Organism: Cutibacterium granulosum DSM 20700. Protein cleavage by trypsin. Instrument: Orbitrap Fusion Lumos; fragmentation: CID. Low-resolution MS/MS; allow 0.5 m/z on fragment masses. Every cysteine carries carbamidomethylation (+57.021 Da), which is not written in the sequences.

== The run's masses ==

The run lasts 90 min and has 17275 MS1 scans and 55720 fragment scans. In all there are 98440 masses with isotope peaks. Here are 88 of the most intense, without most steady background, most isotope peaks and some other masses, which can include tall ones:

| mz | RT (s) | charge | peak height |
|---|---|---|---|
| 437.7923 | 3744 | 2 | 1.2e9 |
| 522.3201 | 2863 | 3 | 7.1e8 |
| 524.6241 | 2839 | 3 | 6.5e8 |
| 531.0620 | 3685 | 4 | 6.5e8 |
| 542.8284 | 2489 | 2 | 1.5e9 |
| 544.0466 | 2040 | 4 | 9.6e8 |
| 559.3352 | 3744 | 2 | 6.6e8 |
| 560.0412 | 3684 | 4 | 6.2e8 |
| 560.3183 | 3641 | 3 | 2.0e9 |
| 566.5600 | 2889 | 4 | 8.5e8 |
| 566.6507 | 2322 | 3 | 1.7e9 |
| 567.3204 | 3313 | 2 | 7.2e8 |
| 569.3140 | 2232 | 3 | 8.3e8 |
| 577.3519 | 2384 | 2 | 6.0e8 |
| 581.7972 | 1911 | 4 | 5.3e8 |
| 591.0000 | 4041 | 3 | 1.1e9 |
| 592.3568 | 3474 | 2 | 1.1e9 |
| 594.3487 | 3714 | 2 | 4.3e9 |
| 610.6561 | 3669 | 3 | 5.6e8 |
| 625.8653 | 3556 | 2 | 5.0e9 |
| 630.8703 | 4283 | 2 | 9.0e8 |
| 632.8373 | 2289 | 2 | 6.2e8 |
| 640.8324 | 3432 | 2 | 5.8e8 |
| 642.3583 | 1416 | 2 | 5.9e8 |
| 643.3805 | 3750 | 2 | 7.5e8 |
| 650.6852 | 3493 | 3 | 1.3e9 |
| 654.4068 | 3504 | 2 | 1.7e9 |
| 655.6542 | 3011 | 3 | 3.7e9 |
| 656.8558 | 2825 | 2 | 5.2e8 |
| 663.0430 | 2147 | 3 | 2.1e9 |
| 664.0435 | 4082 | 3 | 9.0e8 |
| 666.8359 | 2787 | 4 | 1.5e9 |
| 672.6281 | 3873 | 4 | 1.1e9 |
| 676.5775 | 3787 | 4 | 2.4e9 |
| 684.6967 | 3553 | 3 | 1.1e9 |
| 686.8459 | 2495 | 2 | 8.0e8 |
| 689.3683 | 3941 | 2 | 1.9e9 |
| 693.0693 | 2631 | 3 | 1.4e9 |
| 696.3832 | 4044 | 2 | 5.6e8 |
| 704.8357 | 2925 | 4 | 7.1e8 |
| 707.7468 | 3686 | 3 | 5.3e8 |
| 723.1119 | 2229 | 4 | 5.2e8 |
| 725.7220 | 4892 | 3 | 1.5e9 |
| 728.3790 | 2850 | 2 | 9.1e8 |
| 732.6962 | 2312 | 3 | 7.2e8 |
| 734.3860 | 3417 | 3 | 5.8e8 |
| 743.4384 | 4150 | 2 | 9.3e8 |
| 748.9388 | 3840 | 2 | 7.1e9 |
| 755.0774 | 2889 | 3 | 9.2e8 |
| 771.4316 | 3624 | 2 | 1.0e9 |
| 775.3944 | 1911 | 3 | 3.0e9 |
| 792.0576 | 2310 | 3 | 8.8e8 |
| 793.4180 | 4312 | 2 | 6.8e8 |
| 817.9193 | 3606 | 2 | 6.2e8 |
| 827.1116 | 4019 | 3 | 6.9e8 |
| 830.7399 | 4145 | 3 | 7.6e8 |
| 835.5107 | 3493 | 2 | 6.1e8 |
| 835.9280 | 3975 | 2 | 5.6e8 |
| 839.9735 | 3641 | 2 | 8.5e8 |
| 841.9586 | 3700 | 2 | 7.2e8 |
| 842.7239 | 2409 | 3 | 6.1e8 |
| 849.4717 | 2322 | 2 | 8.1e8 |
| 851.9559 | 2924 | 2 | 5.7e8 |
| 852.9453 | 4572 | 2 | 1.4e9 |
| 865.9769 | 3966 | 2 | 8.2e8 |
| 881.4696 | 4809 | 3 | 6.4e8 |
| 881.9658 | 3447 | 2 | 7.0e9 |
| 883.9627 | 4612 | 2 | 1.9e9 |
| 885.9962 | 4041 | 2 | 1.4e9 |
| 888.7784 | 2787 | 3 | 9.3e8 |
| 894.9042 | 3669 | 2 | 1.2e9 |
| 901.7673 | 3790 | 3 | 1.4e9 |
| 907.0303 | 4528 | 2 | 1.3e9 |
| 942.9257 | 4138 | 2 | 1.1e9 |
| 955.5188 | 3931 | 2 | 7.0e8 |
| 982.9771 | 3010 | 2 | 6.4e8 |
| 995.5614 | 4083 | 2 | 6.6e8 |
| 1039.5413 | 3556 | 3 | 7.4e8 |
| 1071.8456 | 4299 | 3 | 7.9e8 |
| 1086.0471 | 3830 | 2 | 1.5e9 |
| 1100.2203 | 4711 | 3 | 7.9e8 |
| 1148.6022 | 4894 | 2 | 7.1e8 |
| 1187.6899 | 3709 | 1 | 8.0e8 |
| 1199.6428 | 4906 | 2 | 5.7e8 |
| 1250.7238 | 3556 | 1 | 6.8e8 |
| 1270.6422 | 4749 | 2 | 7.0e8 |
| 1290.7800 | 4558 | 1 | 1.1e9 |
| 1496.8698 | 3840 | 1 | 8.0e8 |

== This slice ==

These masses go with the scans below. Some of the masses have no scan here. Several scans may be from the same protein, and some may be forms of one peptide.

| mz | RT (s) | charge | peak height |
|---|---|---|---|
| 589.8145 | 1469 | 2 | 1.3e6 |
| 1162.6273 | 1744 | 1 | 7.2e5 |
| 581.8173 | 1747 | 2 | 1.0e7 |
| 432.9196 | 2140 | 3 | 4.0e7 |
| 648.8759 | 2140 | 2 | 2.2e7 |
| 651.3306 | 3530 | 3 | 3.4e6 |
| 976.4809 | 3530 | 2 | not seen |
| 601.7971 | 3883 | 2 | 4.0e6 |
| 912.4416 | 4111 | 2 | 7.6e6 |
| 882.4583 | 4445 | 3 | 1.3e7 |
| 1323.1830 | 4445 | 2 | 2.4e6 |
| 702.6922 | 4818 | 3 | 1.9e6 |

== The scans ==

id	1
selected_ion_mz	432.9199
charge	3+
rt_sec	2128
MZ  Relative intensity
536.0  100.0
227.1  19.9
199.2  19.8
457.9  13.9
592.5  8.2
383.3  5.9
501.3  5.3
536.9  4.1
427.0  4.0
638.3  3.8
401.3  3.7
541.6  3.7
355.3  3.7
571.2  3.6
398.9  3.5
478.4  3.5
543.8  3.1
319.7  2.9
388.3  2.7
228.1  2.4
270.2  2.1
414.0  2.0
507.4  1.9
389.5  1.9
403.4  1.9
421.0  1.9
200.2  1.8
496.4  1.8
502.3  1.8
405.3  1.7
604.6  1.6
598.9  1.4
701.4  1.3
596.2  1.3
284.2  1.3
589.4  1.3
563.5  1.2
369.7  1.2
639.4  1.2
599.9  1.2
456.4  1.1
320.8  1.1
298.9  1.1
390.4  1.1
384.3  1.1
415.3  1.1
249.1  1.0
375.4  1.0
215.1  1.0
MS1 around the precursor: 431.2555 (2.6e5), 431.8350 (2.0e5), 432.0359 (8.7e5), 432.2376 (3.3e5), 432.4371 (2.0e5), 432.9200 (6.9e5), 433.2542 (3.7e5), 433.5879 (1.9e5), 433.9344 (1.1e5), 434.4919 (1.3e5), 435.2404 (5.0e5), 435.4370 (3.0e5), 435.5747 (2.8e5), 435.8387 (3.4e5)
Peak identities: {"y6": 638.3, "y6^2": 319.7, "y7^2 +Y": 401.3, "y8^2 +L": 457.9, "y10^2 +GV": 536.0, "y11^2 +L": 592.5, "b2 +IL": 227.1, "b4 +GV": 383.3, "b5-18": 478.4, "a2": 199.2, "a4": 355.3, "p-18^3": 427.0, "b4 13C": 384.3, "y6 13C": 639.4}
Putative peptide: ILGVLYPGHTAR 99%

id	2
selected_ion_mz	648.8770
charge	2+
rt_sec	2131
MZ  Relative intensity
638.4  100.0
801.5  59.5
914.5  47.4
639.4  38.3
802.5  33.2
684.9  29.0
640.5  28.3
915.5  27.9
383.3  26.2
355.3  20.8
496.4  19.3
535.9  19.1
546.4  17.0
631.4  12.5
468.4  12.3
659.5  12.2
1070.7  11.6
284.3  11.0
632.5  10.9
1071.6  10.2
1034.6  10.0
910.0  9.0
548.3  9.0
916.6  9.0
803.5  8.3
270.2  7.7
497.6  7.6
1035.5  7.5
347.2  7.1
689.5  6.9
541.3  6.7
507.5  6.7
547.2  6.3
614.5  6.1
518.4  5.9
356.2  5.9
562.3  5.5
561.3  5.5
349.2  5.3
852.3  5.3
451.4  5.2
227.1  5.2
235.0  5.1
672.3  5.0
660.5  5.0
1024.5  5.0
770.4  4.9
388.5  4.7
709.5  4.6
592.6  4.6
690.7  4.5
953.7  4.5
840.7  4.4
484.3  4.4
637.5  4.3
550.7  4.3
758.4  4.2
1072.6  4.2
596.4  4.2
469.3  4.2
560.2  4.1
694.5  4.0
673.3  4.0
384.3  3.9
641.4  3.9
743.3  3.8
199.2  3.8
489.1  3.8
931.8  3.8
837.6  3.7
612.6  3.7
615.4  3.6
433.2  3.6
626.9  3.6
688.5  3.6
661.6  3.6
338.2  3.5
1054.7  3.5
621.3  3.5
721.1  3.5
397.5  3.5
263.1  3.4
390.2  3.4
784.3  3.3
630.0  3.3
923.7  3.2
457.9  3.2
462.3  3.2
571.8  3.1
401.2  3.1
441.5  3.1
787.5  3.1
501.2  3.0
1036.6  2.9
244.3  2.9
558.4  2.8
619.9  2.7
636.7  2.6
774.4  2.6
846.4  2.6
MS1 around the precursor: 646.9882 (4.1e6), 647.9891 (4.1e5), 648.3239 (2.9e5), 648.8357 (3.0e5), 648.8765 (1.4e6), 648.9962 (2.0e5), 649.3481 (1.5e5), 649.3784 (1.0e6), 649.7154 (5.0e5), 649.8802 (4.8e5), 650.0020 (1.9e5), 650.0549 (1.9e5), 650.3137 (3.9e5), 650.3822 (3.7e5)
Same neutral mass as scan 1, in a different charge state and at about the same time. Shared peaks include scan 1's b2, b4, y6 and y10^2.
Peak identities: {"y3 +TAR": 347.2, "y4 +H": 484.3, "y5 +G": 541.3, "y6 +P": 638.4, "y7 +Y": 801.5, "y8 +L": 914.5, "y10 +GV": 1070.7, "y10^2": 535.9, "b2 +IL": 227.1, "b3 +G": 284.3, "b4 +V": 383.3, "b5 +L": 496.4, "b6 +Y": 659.5, "a2": 199.2, "a4": 355.3, "a5": 468.4, "a6": 631.4, "b4 13C": 384.3, "y6 13C": 639.4, "b6 13C": 660.5, "y7 13C": 802.5, "y8 13C": 915.5}
Putative peptide: ILGVLYPGHTAR 99%

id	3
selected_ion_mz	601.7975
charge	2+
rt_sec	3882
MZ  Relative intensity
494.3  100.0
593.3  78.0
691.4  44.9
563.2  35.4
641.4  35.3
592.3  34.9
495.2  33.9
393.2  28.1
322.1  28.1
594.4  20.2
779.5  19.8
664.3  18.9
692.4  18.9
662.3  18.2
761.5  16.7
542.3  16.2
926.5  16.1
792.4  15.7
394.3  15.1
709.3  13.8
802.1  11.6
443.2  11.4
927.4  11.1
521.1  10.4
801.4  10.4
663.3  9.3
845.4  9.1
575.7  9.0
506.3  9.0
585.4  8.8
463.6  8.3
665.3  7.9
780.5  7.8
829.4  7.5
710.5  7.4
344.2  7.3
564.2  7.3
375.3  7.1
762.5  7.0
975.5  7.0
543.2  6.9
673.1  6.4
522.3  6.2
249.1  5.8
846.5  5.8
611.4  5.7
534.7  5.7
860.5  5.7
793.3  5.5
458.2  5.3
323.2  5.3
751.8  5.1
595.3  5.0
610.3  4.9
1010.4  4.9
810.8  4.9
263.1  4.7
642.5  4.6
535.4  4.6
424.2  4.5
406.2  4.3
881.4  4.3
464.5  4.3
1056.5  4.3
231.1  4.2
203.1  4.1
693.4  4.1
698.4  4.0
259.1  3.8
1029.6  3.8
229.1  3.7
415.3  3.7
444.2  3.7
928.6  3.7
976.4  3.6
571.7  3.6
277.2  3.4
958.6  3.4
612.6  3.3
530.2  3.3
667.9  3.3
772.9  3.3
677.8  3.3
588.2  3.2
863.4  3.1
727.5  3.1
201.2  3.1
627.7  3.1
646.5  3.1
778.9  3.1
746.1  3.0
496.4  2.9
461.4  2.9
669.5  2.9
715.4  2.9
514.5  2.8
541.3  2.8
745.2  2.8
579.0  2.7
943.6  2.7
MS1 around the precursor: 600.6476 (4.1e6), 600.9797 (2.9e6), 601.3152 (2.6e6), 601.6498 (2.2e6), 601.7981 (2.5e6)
Peak identities: {"y2 +FR": 322.1, "y3 +A": 393.2, "y4 +T": 494.3, "y6 +AV": 664.3, "y7 +D": 779.5, "y8 +F": 926.5, "b2 +EF": 277.2, "b3 +F": 424.2, "b5 +DA": 610.3, "b6 +V": 709.3, "b8 +TA": 881.4, "y3-18": 375.3, "y7-18": 761.5, "y9-17": 1056.5, "b2-18": 259.1, "b3-18": 406.2, "b4-18": 521.1, "b6-18": 691.4, "b7-18": 792.4, "b8-18": 863.4, "b9-18": 1010.4, "a2": 249.1, "y4 13C": 495.2, "y6 13C": 665.3, "b6-18 13C": 692.4, "b6 13C": 710.5, "y7-18 13C": 762.5, "y7 13C": 780.5, "b7-18 13C": 793.3, "y8 13C": 927.4}
Putative peptide: EFFDAVTAFR 99%

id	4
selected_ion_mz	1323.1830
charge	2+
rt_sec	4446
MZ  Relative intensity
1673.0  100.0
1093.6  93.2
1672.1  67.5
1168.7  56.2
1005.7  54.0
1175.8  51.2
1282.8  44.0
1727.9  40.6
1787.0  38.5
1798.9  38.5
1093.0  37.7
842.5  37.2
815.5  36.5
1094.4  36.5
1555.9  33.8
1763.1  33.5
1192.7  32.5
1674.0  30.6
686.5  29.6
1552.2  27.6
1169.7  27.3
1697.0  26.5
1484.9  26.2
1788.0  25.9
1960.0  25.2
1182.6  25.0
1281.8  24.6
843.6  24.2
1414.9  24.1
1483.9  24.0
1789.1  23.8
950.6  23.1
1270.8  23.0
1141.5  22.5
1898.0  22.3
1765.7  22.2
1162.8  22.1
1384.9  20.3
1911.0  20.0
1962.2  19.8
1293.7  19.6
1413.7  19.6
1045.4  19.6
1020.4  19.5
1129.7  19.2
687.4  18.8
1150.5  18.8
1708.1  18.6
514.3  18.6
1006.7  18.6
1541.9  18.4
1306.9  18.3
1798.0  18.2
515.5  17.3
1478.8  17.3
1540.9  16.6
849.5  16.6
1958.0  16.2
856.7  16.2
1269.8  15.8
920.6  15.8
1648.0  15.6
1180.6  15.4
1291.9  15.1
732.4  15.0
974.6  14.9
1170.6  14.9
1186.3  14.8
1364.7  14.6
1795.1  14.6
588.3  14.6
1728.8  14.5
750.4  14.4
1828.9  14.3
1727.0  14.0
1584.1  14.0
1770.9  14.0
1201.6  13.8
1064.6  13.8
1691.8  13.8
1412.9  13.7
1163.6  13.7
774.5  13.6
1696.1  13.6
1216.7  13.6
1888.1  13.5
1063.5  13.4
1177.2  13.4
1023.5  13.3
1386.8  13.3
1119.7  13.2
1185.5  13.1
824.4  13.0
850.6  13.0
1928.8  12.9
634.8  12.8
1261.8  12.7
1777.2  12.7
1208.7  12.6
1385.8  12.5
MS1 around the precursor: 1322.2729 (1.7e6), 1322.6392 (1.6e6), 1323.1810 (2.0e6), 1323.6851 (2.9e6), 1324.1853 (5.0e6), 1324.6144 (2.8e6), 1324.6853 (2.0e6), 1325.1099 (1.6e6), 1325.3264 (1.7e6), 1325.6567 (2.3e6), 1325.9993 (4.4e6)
Peak identities: {"y6": 686.5, "y7 +R": 842.5, "y8 +Y": 1005.7, "y9 +Y": 1168.7, "y10 +L": 1281.8, "y11 +M": 1412.9, "y12 +Q": 1540.9, "y13 +M": 1672.1, "y14 +D": 1787.0, "y18^2": 1093.0, "b9": 974.6, "b12 +MQM": 1364.7, "b16": 1960.0, "b11-17": 1216.7, "y7 13C": 843.6, "y8 13C": 1006.7, "y9 13C": 1169.7, "y12 13C": 1541.9, "y14 13C": 1788.0}
Putative peptide: IYAIPMAVDMQMLYYRPSLLEK 99%

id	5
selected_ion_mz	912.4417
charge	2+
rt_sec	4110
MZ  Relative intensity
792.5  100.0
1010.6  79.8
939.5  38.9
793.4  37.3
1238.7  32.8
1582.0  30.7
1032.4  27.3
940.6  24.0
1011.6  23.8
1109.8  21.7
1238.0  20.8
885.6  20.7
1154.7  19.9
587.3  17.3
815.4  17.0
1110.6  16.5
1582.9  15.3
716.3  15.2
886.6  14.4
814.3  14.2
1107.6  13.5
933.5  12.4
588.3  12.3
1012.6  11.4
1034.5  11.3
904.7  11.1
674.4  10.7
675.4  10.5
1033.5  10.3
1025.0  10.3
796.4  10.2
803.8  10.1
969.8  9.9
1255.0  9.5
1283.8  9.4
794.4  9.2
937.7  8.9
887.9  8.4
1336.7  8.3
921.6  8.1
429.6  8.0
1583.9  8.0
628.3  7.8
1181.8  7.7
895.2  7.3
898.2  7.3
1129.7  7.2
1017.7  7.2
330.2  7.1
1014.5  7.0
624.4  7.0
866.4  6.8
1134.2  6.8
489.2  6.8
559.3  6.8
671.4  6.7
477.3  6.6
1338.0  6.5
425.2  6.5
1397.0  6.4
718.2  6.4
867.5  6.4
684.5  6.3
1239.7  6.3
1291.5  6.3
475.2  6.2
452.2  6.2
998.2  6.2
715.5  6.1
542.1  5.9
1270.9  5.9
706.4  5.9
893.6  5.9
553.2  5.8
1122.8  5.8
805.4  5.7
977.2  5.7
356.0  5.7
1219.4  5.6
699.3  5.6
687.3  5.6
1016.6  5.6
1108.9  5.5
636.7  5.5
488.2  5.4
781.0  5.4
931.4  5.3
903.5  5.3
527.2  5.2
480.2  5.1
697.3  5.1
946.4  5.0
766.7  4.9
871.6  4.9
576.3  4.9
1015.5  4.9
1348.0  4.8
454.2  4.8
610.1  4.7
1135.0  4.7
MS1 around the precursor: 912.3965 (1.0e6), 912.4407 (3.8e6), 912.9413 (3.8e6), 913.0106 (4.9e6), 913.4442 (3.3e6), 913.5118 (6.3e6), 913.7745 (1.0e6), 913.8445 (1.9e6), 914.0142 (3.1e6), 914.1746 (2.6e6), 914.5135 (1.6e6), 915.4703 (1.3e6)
Peak identities: {"y5": 477.3, "y6 +F": 624.4, "y8 +PA": 792.5, "y9 +F": 939.5, "y10 +A": 1010.6, "y11 +V": 1109.8, "y14 +VGA": 1336.7, "b4": 488.2, "b5 +V": 587.3, "b7 +GA": 715.5, "b8 +V": 814.3, "b9 +A": 885.6, "b10 +F": 1032.4, "b11 +P": 1129.7, "y9-18": 921.6, "b7-18": 697.3, "b8-18": 796.4, "b10-18": 1014.5, "a5": 559.3, "a7": 687.3, "p-18^2": 903.5, "y8 13C": 793.4, "b9 13C": 886.6, "y9 13C": 940.6, "y10 13C": 1011.6, "b10-18 13C": 1015.5, "b10 13C": 1033.5, "y11 13C": 1110.6}
Putative peptide: WGEDVGAVAFPAFGSTGR 99%

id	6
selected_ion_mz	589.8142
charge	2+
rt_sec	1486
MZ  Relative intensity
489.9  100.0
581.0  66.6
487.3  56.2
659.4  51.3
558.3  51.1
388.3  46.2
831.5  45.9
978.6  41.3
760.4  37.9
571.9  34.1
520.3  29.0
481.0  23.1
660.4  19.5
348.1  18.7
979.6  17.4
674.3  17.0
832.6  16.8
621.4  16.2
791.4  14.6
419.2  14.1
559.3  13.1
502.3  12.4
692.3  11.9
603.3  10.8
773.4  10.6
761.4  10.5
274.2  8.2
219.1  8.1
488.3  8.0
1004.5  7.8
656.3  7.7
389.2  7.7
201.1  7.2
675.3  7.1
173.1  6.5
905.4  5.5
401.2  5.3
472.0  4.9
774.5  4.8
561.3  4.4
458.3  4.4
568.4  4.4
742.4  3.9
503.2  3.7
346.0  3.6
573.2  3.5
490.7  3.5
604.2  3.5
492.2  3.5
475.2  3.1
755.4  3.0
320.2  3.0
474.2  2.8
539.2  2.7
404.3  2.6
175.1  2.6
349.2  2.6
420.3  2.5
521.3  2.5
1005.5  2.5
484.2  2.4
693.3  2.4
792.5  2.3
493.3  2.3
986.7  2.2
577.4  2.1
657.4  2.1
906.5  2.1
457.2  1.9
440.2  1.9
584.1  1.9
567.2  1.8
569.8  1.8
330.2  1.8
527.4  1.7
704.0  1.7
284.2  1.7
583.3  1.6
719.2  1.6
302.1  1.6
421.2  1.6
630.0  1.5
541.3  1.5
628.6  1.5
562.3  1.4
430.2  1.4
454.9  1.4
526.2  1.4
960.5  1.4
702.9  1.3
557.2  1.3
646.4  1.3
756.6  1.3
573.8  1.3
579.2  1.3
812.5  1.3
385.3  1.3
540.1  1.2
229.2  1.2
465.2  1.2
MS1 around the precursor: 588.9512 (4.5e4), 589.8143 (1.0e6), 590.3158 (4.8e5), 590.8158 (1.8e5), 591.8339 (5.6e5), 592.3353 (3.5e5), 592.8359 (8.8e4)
Peak identities: {"y1 +R": 175.1, "y2 +V": 274.2, "y3 +N": 388.3, "y4 +V": 487.3, "y5 +A": 558.3, "y6 +T": 659.4, "y7 +T": 760.4, "y8 +A": 831.5, "y9 +M[Oxidation]": 978.6, "y9^2": 489.9, "b2 +TV": 201.1, "b3 +M[Oxidation]": 348.1, "b4 +A": 419.2, "b5 +T": 520.3, "b6 +T": 621.4, "b7 +A": 692.3, "b8 +V": 791.4, "b9 +N": 905.4, "b10 +V": 1004.5, "y7-18": 742.4, "y9-18^2": 481.0, "b4-18": 401.2, "b5-18": 502.3, "b6-18": 603.3, "b7-18": 674.3, "b8-18": 773.4, "a2": 173.1, "a3": 320.2, "p-18^2": 581.0, "y3 13C": 389.2, "b4 13C": 420.3, "y4 13C": 488.3, "b5-18 13C": 503.2, "b5 13C": 521.3, "y5 13C": 559.3, "b6-18 13C": 604.2, "y6 13C": 660.4, "b7-18 13C": 675.3, "b7 13C": 693.3, "y7 13C": 761.4, "b8-18 13C": 774.5, "b8 13C": 792.5, "y8 13C": 832.6, "b9 13C": 906.5, "y9 13C": 979.6, "b10 13C": 1005.5}
Putative peptide: TVM[Oxidation]ATTAVNVR 99%

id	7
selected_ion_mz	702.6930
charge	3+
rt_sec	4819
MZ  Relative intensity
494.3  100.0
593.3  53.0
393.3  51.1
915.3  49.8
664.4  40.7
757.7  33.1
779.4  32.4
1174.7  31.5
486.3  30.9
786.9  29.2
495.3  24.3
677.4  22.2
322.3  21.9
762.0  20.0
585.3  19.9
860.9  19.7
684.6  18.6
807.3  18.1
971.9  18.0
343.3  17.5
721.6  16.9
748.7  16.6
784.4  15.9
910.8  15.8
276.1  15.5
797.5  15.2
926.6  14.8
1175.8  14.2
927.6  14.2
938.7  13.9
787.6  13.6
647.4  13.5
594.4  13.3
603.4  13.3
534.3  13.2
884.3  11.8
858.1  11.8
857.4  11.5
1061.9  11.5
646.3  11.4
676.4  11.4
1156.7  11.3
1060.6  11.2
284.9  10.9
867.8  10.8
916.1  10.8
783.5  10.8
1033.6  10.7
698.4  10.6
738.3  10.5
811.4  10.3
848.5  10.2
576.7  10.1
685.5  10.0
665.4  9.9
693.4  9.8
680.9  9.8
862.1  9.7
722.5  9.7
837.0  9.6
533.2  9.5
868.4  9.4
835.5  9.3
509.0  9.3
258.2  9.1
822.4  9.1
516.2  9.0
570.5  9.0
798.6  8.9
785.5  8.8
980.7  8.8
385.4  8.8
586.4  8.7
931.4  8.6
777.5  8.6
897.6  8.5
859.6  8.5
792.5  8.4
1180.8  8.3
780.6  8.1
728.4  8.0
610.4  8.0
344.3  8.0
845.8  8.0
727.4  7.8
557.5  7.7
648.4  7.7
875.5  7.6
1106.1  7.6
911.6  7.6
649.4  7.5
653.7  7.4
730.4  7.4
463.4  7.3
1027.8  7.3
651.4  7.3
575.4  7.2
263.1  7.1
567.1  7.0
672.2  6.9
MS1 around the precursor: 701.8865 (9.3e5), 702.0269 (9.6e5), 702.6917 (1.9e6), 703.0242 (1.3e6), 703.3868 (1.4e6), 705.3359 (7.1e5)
Against scan 3, the neutral mass is about 903.48 Da heavier. The peaks in common include scan 3's y2, y3, y4, y6, y7 and y8.
Peak identities: {"y2 +FR": 322.3, "y3 +A": 393.3, "y4 +T": 494.3, "y5 +V": 593.3, "y6 +A": 664.4, "y7 +D": 779.4, "y8 +F": 926.6, "y12^2": 730.4, "y13^2 +L": 786.9, "b5": 534.3, "b6 +L": 647.4, "b9 +EKE": 1033.6, "b13^2": 757.7, "b15^2 +VT": 857.4, "y5-18": 575.4, "y4 13C": 495.3, "y5 13C": 594.4, "y6 13C": 665.4, "y7 13C": 780.6}
Putative peptide: TDLGFLEKEFFDAVTAFR 99%

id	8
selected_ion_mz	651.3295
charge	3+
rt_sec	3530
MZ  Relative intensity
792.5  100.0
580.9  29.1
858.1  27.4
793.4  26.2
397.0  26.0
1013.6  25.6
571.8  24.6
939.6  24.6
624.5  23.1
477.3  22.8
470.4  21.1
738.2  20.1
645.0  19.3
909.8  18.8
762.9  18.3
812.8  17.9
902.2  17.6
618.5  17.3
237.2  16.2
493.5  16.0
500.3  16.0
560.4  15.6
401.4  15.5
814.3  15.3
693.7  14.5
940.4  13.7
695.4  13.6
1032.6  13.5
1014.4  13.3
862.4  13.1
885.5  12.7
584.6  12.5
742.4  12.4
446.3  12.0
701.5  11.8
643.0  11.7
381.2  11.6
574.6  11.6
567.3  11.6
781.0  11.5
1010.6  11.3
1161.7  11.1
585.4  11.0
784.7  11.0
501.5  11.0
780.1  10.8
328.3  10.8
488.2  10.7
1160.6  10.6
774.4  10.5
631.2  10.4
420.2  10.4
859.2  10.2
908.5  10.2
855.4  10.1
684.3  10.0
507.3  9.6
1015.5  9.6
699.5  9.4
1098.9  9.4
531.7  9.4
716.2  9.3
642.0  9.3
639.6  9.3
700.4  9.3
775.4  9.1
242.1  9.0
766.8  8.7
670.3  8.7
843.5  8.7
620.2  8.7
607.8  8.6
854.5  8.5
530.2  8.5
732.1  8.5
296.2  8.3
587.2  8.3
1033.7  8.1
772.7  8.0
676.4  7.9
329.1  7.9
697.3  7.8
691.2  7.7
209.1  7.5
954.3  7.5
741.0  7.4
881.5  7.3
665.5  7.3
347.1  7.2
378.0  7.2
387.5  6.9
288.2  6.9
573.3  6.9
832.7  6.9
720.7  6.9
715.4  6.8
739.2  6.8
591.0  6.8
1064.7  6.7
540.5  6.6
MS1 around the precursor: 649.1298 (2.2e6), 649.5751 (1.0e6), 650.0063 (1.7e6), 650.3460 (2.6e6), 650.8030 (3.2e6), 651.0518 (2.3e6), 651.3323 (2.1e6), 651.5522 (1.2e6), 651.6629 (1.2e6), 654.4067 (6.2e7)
Relative to scan 5, the neutral mass is about 128.10 Da heavier. Recurring here: scan 5's y5, y6, y8, y9 and y10. Shifted by that mass: that scan's b5 to 715.4 (b6 here), b7 to 843.5 (b8 here), b9 to 1013.6 (b10 here), b10 to 1160.6 (b11 here).
Peak identities: {"y5": 477.3, "y6 +F": 624.5, "y7 +A": 695.4, "y8 +P": 792.5, "y8^2": 397.0, "y9 +F": 939.6, "y9^2": 470.4, "y10 +A": 1010.6, "y12^2 +AV": 591.0, "b6": 715.4, "b8 +GA": 843.5, "b10 +VA": 1013.6, "b10^2": 507.3, "b11 +F": 1160.6, "b11^2": 580.9, "b6-18": 697.3, "y8 13C": 793.4, "y9 13C": 940.4}
Putative peptide: KWGEDVGAVAFPAFGSTGR 99%

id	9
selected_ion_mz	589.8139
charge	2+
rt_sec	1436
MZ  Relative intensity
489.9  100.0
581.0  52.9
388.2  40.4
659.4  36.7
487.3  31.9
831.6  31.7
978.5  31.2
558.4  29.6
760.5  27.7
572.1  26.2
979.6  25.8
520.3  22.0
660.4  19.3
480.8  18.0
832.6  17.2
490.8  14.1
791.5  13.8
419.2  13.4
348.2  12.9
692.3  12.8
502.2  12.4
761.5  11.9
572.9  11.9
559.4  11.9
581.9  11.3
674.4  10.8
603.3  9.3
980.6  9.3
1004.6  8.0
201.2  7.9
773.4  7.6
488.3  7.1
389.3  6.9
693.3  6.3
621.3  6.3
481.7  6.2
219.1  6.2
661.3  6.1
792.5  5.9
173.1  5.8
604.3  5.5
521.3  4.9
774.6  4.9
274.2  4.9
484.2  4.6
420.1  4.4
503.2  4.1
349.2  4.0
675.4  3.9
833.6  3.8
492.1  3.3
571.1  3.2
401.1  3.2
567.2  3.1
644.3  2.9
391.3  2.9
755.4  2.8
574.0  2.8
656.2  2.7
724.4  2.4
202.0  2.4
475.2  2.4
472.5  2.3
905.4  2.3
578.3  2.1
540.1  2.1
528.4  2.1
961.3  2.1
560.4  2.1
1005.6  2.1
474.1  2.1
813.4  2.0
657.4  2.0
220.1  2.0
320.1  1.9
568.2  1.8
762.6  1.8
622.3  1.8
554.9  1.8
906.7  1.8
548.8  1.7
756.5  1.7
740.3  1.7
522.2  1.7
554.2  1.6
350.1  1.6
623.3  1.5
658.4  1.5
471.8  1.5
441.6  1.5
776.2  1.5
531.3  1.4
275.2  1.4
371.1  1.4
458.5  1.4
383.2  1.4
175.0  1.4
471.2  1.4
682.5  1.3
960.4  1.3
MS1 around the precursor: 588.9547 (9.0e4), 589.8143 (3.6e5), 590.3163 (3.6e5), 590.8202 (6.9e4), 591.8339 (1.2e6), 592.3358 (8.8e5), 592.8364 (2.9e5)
Same precursor as scan 6. The peaks in common include scan 6's y3, y4, y5, y6, y7, y8, y9 and y9^2.
Peak identities: {"y2 +VR": 274.2, "y3 +N": 388.2, "y4 +V": 487.3, "y5 +A": 558.4, "y6 +T": 659.4, "y7 +T": 760.5, "y8 +A": 831.6, "y9 +M[Oxidation]": 978.5, "y9^2": 489.9, "b2 +TV": 201.2, "b3 +M[Oxidation]": 348.2, "b4 +A": 419.2, "b5 +T": 520.3, "b6 +T": 621.3, "b7 +A": 692.3, "b8 +V": 791.5, "b9 +N": 905.4, "b10 +V": 1004.6, "y8-18": 813.4, "y9-18^2": 480.8, "b5-18": 502.2, "b6-18": 603.3, "b7-18": 674.4, "b8-18": 773.4, "a2": 173.1, "a4": 391.3, "p-18^2": 581.0, "y3 13C": 389.3, "b4 13C": 420.1, "y4 13C": 488.3, "b5-18 13C": 503.2, "b5 13C": 521.3, "y5 13C": 559.4, "b6 13C": 622.3, "y6 13C": 660.4, "b7-18 13C": 675.4, "b7 13C": 693.3, "y7 13C": 761.5, "b8-18 13C": 774.6, "b8 13C": 792.5, "y8 13C": 832.6, "b10 13C": 1005.6}
Putative peptide: TVM[Oxidation]ATTAVNVR 99%

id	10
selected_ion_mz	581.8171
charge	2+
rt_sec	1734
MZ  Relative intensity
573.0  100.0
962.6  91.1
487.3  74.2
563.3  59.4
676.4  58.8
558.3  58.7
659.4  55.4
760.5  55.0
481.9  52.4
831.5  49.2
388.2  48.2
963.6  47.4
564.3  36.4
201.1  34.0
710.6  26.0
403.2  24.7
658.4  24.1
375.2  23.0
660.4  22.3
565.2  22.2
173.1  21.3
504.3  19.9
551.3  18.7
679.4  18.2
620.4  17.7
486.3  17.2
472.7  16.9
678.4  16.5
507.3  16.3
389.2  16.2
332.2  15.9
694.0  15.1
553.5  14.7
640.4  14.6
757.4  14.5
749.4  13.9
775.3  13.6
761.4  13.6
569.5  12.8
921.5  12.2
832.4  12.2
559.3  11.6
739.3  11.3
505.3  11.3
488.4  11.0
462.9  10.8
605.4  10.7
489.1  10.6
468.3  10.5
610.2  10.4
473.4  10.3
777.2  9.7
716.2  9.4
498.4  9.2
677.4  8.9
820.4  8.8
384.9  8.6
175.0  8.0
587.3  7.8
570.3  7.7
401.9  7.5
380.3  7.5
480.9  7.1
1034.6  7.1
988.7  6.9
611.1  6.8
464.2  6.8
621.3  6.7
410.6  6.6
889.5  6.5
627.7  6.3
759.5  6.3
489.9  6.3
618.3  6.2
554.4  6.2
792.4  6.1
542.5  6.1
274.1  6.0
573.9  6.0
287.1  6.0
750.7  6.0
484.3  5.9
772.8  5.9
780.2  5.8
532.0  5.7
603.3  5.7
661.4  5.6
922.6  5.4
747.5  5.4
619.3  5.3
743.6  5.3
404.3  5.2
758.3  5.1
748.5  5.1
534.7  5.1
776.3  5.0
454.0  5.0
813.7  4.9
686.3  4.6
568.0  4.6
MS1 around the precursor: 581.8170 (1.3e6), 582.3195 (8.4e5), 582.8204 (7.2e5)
Relative to scan 9, this peptide measures about 15.99 Da lighter. The peaks in common include scan 9's b2, y2, y3, y4, y5, y6, y7 and y8. Shifted by that mass: that scan's b3 to 332.2, b4 to 403.2, b5 to 504.3, b6 to 605.4, b7 to 676.4.
Peak identities: {"y1 +R": 175.0, "y2 +V": 274.1, "y3 +N": 388.2, "y4 +V": 487.3, "y5 +A": 558.3, "y6 +T": 659.4, "y7 +T": 760.5, "y8 +A": 831.5, "y9 +M": 962.6, "y9^2": 481.9, "b2 +TV": 201.1, "b3 +M": 332.2, "b4 +A": 403.2, "b5 +T": 504.3, "b6 +T": 605.4, "b7 +A": 676.4, "b8 +V": 775.3, "b9 +N": 889.5, "b10 +V": 988.7, "b5-18": 486.3, "b6-18": 587.3, "b7-18": 658.4, "b8-18": 757.4, "a2": 173.1, "a4": 375.2, "p-18^2": 573.0, "y3 13C": 389.2, "b4 13C": 404.3, "y4 13C": 488.4, "y5 13C": 559.3, "y6 13C": 660.4, "b7 13C": 677.4, "b8-18 13C": 758.3, "y7 13C": 761.4, "b8 13C": 776.3, "y8 13C": 832.4, "y9 13C": 963.6}
Putative peptide: TVMATTAVNVR 99%

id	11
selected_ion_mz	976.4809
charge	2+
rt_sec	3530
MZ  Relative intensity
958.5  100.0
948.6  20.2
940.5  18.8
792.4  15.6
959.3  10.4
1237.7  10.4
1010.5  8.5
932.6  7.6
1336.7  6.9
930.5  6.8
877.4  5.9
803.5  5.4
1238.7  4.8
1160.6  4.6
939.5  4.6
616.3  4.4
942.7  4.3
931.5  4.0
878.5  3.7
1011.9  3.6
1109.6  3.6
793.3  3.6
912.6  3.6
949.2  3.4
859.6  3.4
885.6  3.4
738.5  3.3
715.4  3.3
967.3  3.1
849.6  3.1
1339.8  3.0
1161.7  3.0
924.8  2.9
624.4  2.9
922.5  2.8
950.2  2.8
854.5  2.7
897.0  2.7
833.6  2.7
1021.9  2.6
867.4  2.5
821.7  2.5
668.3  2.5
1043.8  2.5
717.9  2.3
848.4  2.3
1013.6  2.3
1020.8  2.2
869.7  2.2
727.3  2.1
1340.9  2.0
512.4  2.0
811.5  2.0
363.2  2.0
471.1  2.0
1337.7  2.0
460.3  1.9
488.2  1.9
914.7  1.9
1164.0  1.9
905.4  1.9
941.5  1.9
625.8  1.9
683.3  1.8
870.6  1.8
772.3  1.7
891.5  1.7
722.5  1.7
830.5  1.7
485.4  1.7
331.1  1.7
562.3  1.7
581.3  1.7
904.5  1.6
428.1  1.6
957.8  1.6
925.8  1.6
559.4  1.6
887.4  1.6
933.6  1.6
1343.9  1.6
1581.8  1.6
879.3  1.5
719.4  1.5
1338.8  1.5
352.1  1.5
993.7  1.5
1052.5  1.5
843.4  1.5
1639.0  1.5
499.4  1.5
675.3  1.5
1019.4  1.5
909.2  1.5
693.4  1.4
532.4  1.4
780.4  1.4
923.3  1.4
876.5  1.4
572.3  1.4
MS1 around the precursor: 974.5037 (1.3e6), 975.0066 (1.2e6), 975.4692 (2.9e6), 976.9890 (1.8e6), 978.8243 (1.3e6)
Same neutral mass as scan 8, at another charge and at about the same time. Shared peaks include scan 8's b6, b10, b11, y6, y8, y9 and y10.
Peak identities: {"y6": 624.4, "y8 +PA": 792.4, "y9 +F": 939.5, "y10 +A": 1010.5, "y11 +V": 1109.6, "y13 +GA": 1237.7, "y14 +V": 1336.7, "y18^2": 912.6, "b5": 616.3, "b6 +V": 715.4, "b10": 1013.6, "b11 +F": 1160.6, "y9-17": 922.5, "y8 13C": 793.3, "y9-17 13C": 923.3, "b11 13C": 1161.7, "y13 13C": 1238.7, "y14 13C": 1337.7}
Putative peptide: KWGEDVGAVAFPAFGSTGR 90%

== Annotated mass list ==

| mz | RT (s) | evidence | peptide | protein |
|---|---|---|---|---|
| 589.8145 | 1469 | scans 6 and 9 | TVM[Oxidation]ATTAVNVR | SH3b domain-containing protein (A0A9X5R1I5) |
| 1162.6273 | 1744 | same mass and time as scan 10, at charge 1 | TVMATTAVNVR | SH3b domain-containing protein (A0A9X5R1I5) |
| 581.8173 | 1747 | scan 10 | TVMATTAVNVR | SH3b domain-containing protein (A0A9X5R1I5) |
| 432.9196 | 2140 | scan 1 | ILGVLYPGHTAR | SH3b domain-containing protein (A0A9X5R1I5) |
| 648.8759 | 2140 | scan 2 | ILGVLYPGHTAR | SH3b domain-containing protein (A0A9X5R1I5) |
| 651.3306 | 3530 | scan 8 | KWGEDVGAVAFPAFGSTGR | ABC transporter substrate-binding protein (A0A9X5LUS8) |
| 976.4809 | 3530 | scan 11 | KWGEDVGAVAFPAFGSTGR | ABC transporter substrate-binding protein (A0A9X5LUS8) |
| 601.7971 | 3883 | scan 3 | EFFDAVTAFR | ABC transporter substrate-binding protein (A0A9X5LUS8) |
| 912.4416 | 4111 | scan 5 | WGEDVGAVAFPAFGSTGR | ABC transporter substrate-binding protein (A0A9X5LUS8) |
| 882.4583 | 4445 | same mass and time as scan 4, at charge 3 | IYAIPMAVDMQMLYYRPSLLEK | ABC transporter substrate-binding protein (A0A9X5LUS8) |
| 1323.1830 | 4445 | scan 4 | IYAIPMAVDMQMLYYRPSLLEK | ABC transporter substrate-binding protein (A0A9X5LUS8) |
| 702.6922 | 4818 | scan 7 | TDLGFLEKEFFDAVTAFR | ABC transporter substrate-binding protein (A0A9X5LUS8) |

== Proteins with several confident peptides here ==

- Scans 1, 2, 6, 9 and 10: 2 peptides of SH3b domain-containing protein (L860_00780, A0A9X5R1I5). These scans cover residues 38-48 and 57-68 of its 594 residues.
- Scans 3, 4, 5, 7, 8 and 11: 5 peptides of ABC transporter substrate-binding protein (L860_05025, A0A9X5LUS8). These scans cover residues 144-165, 221-238 and 281-299 of its 427 residues.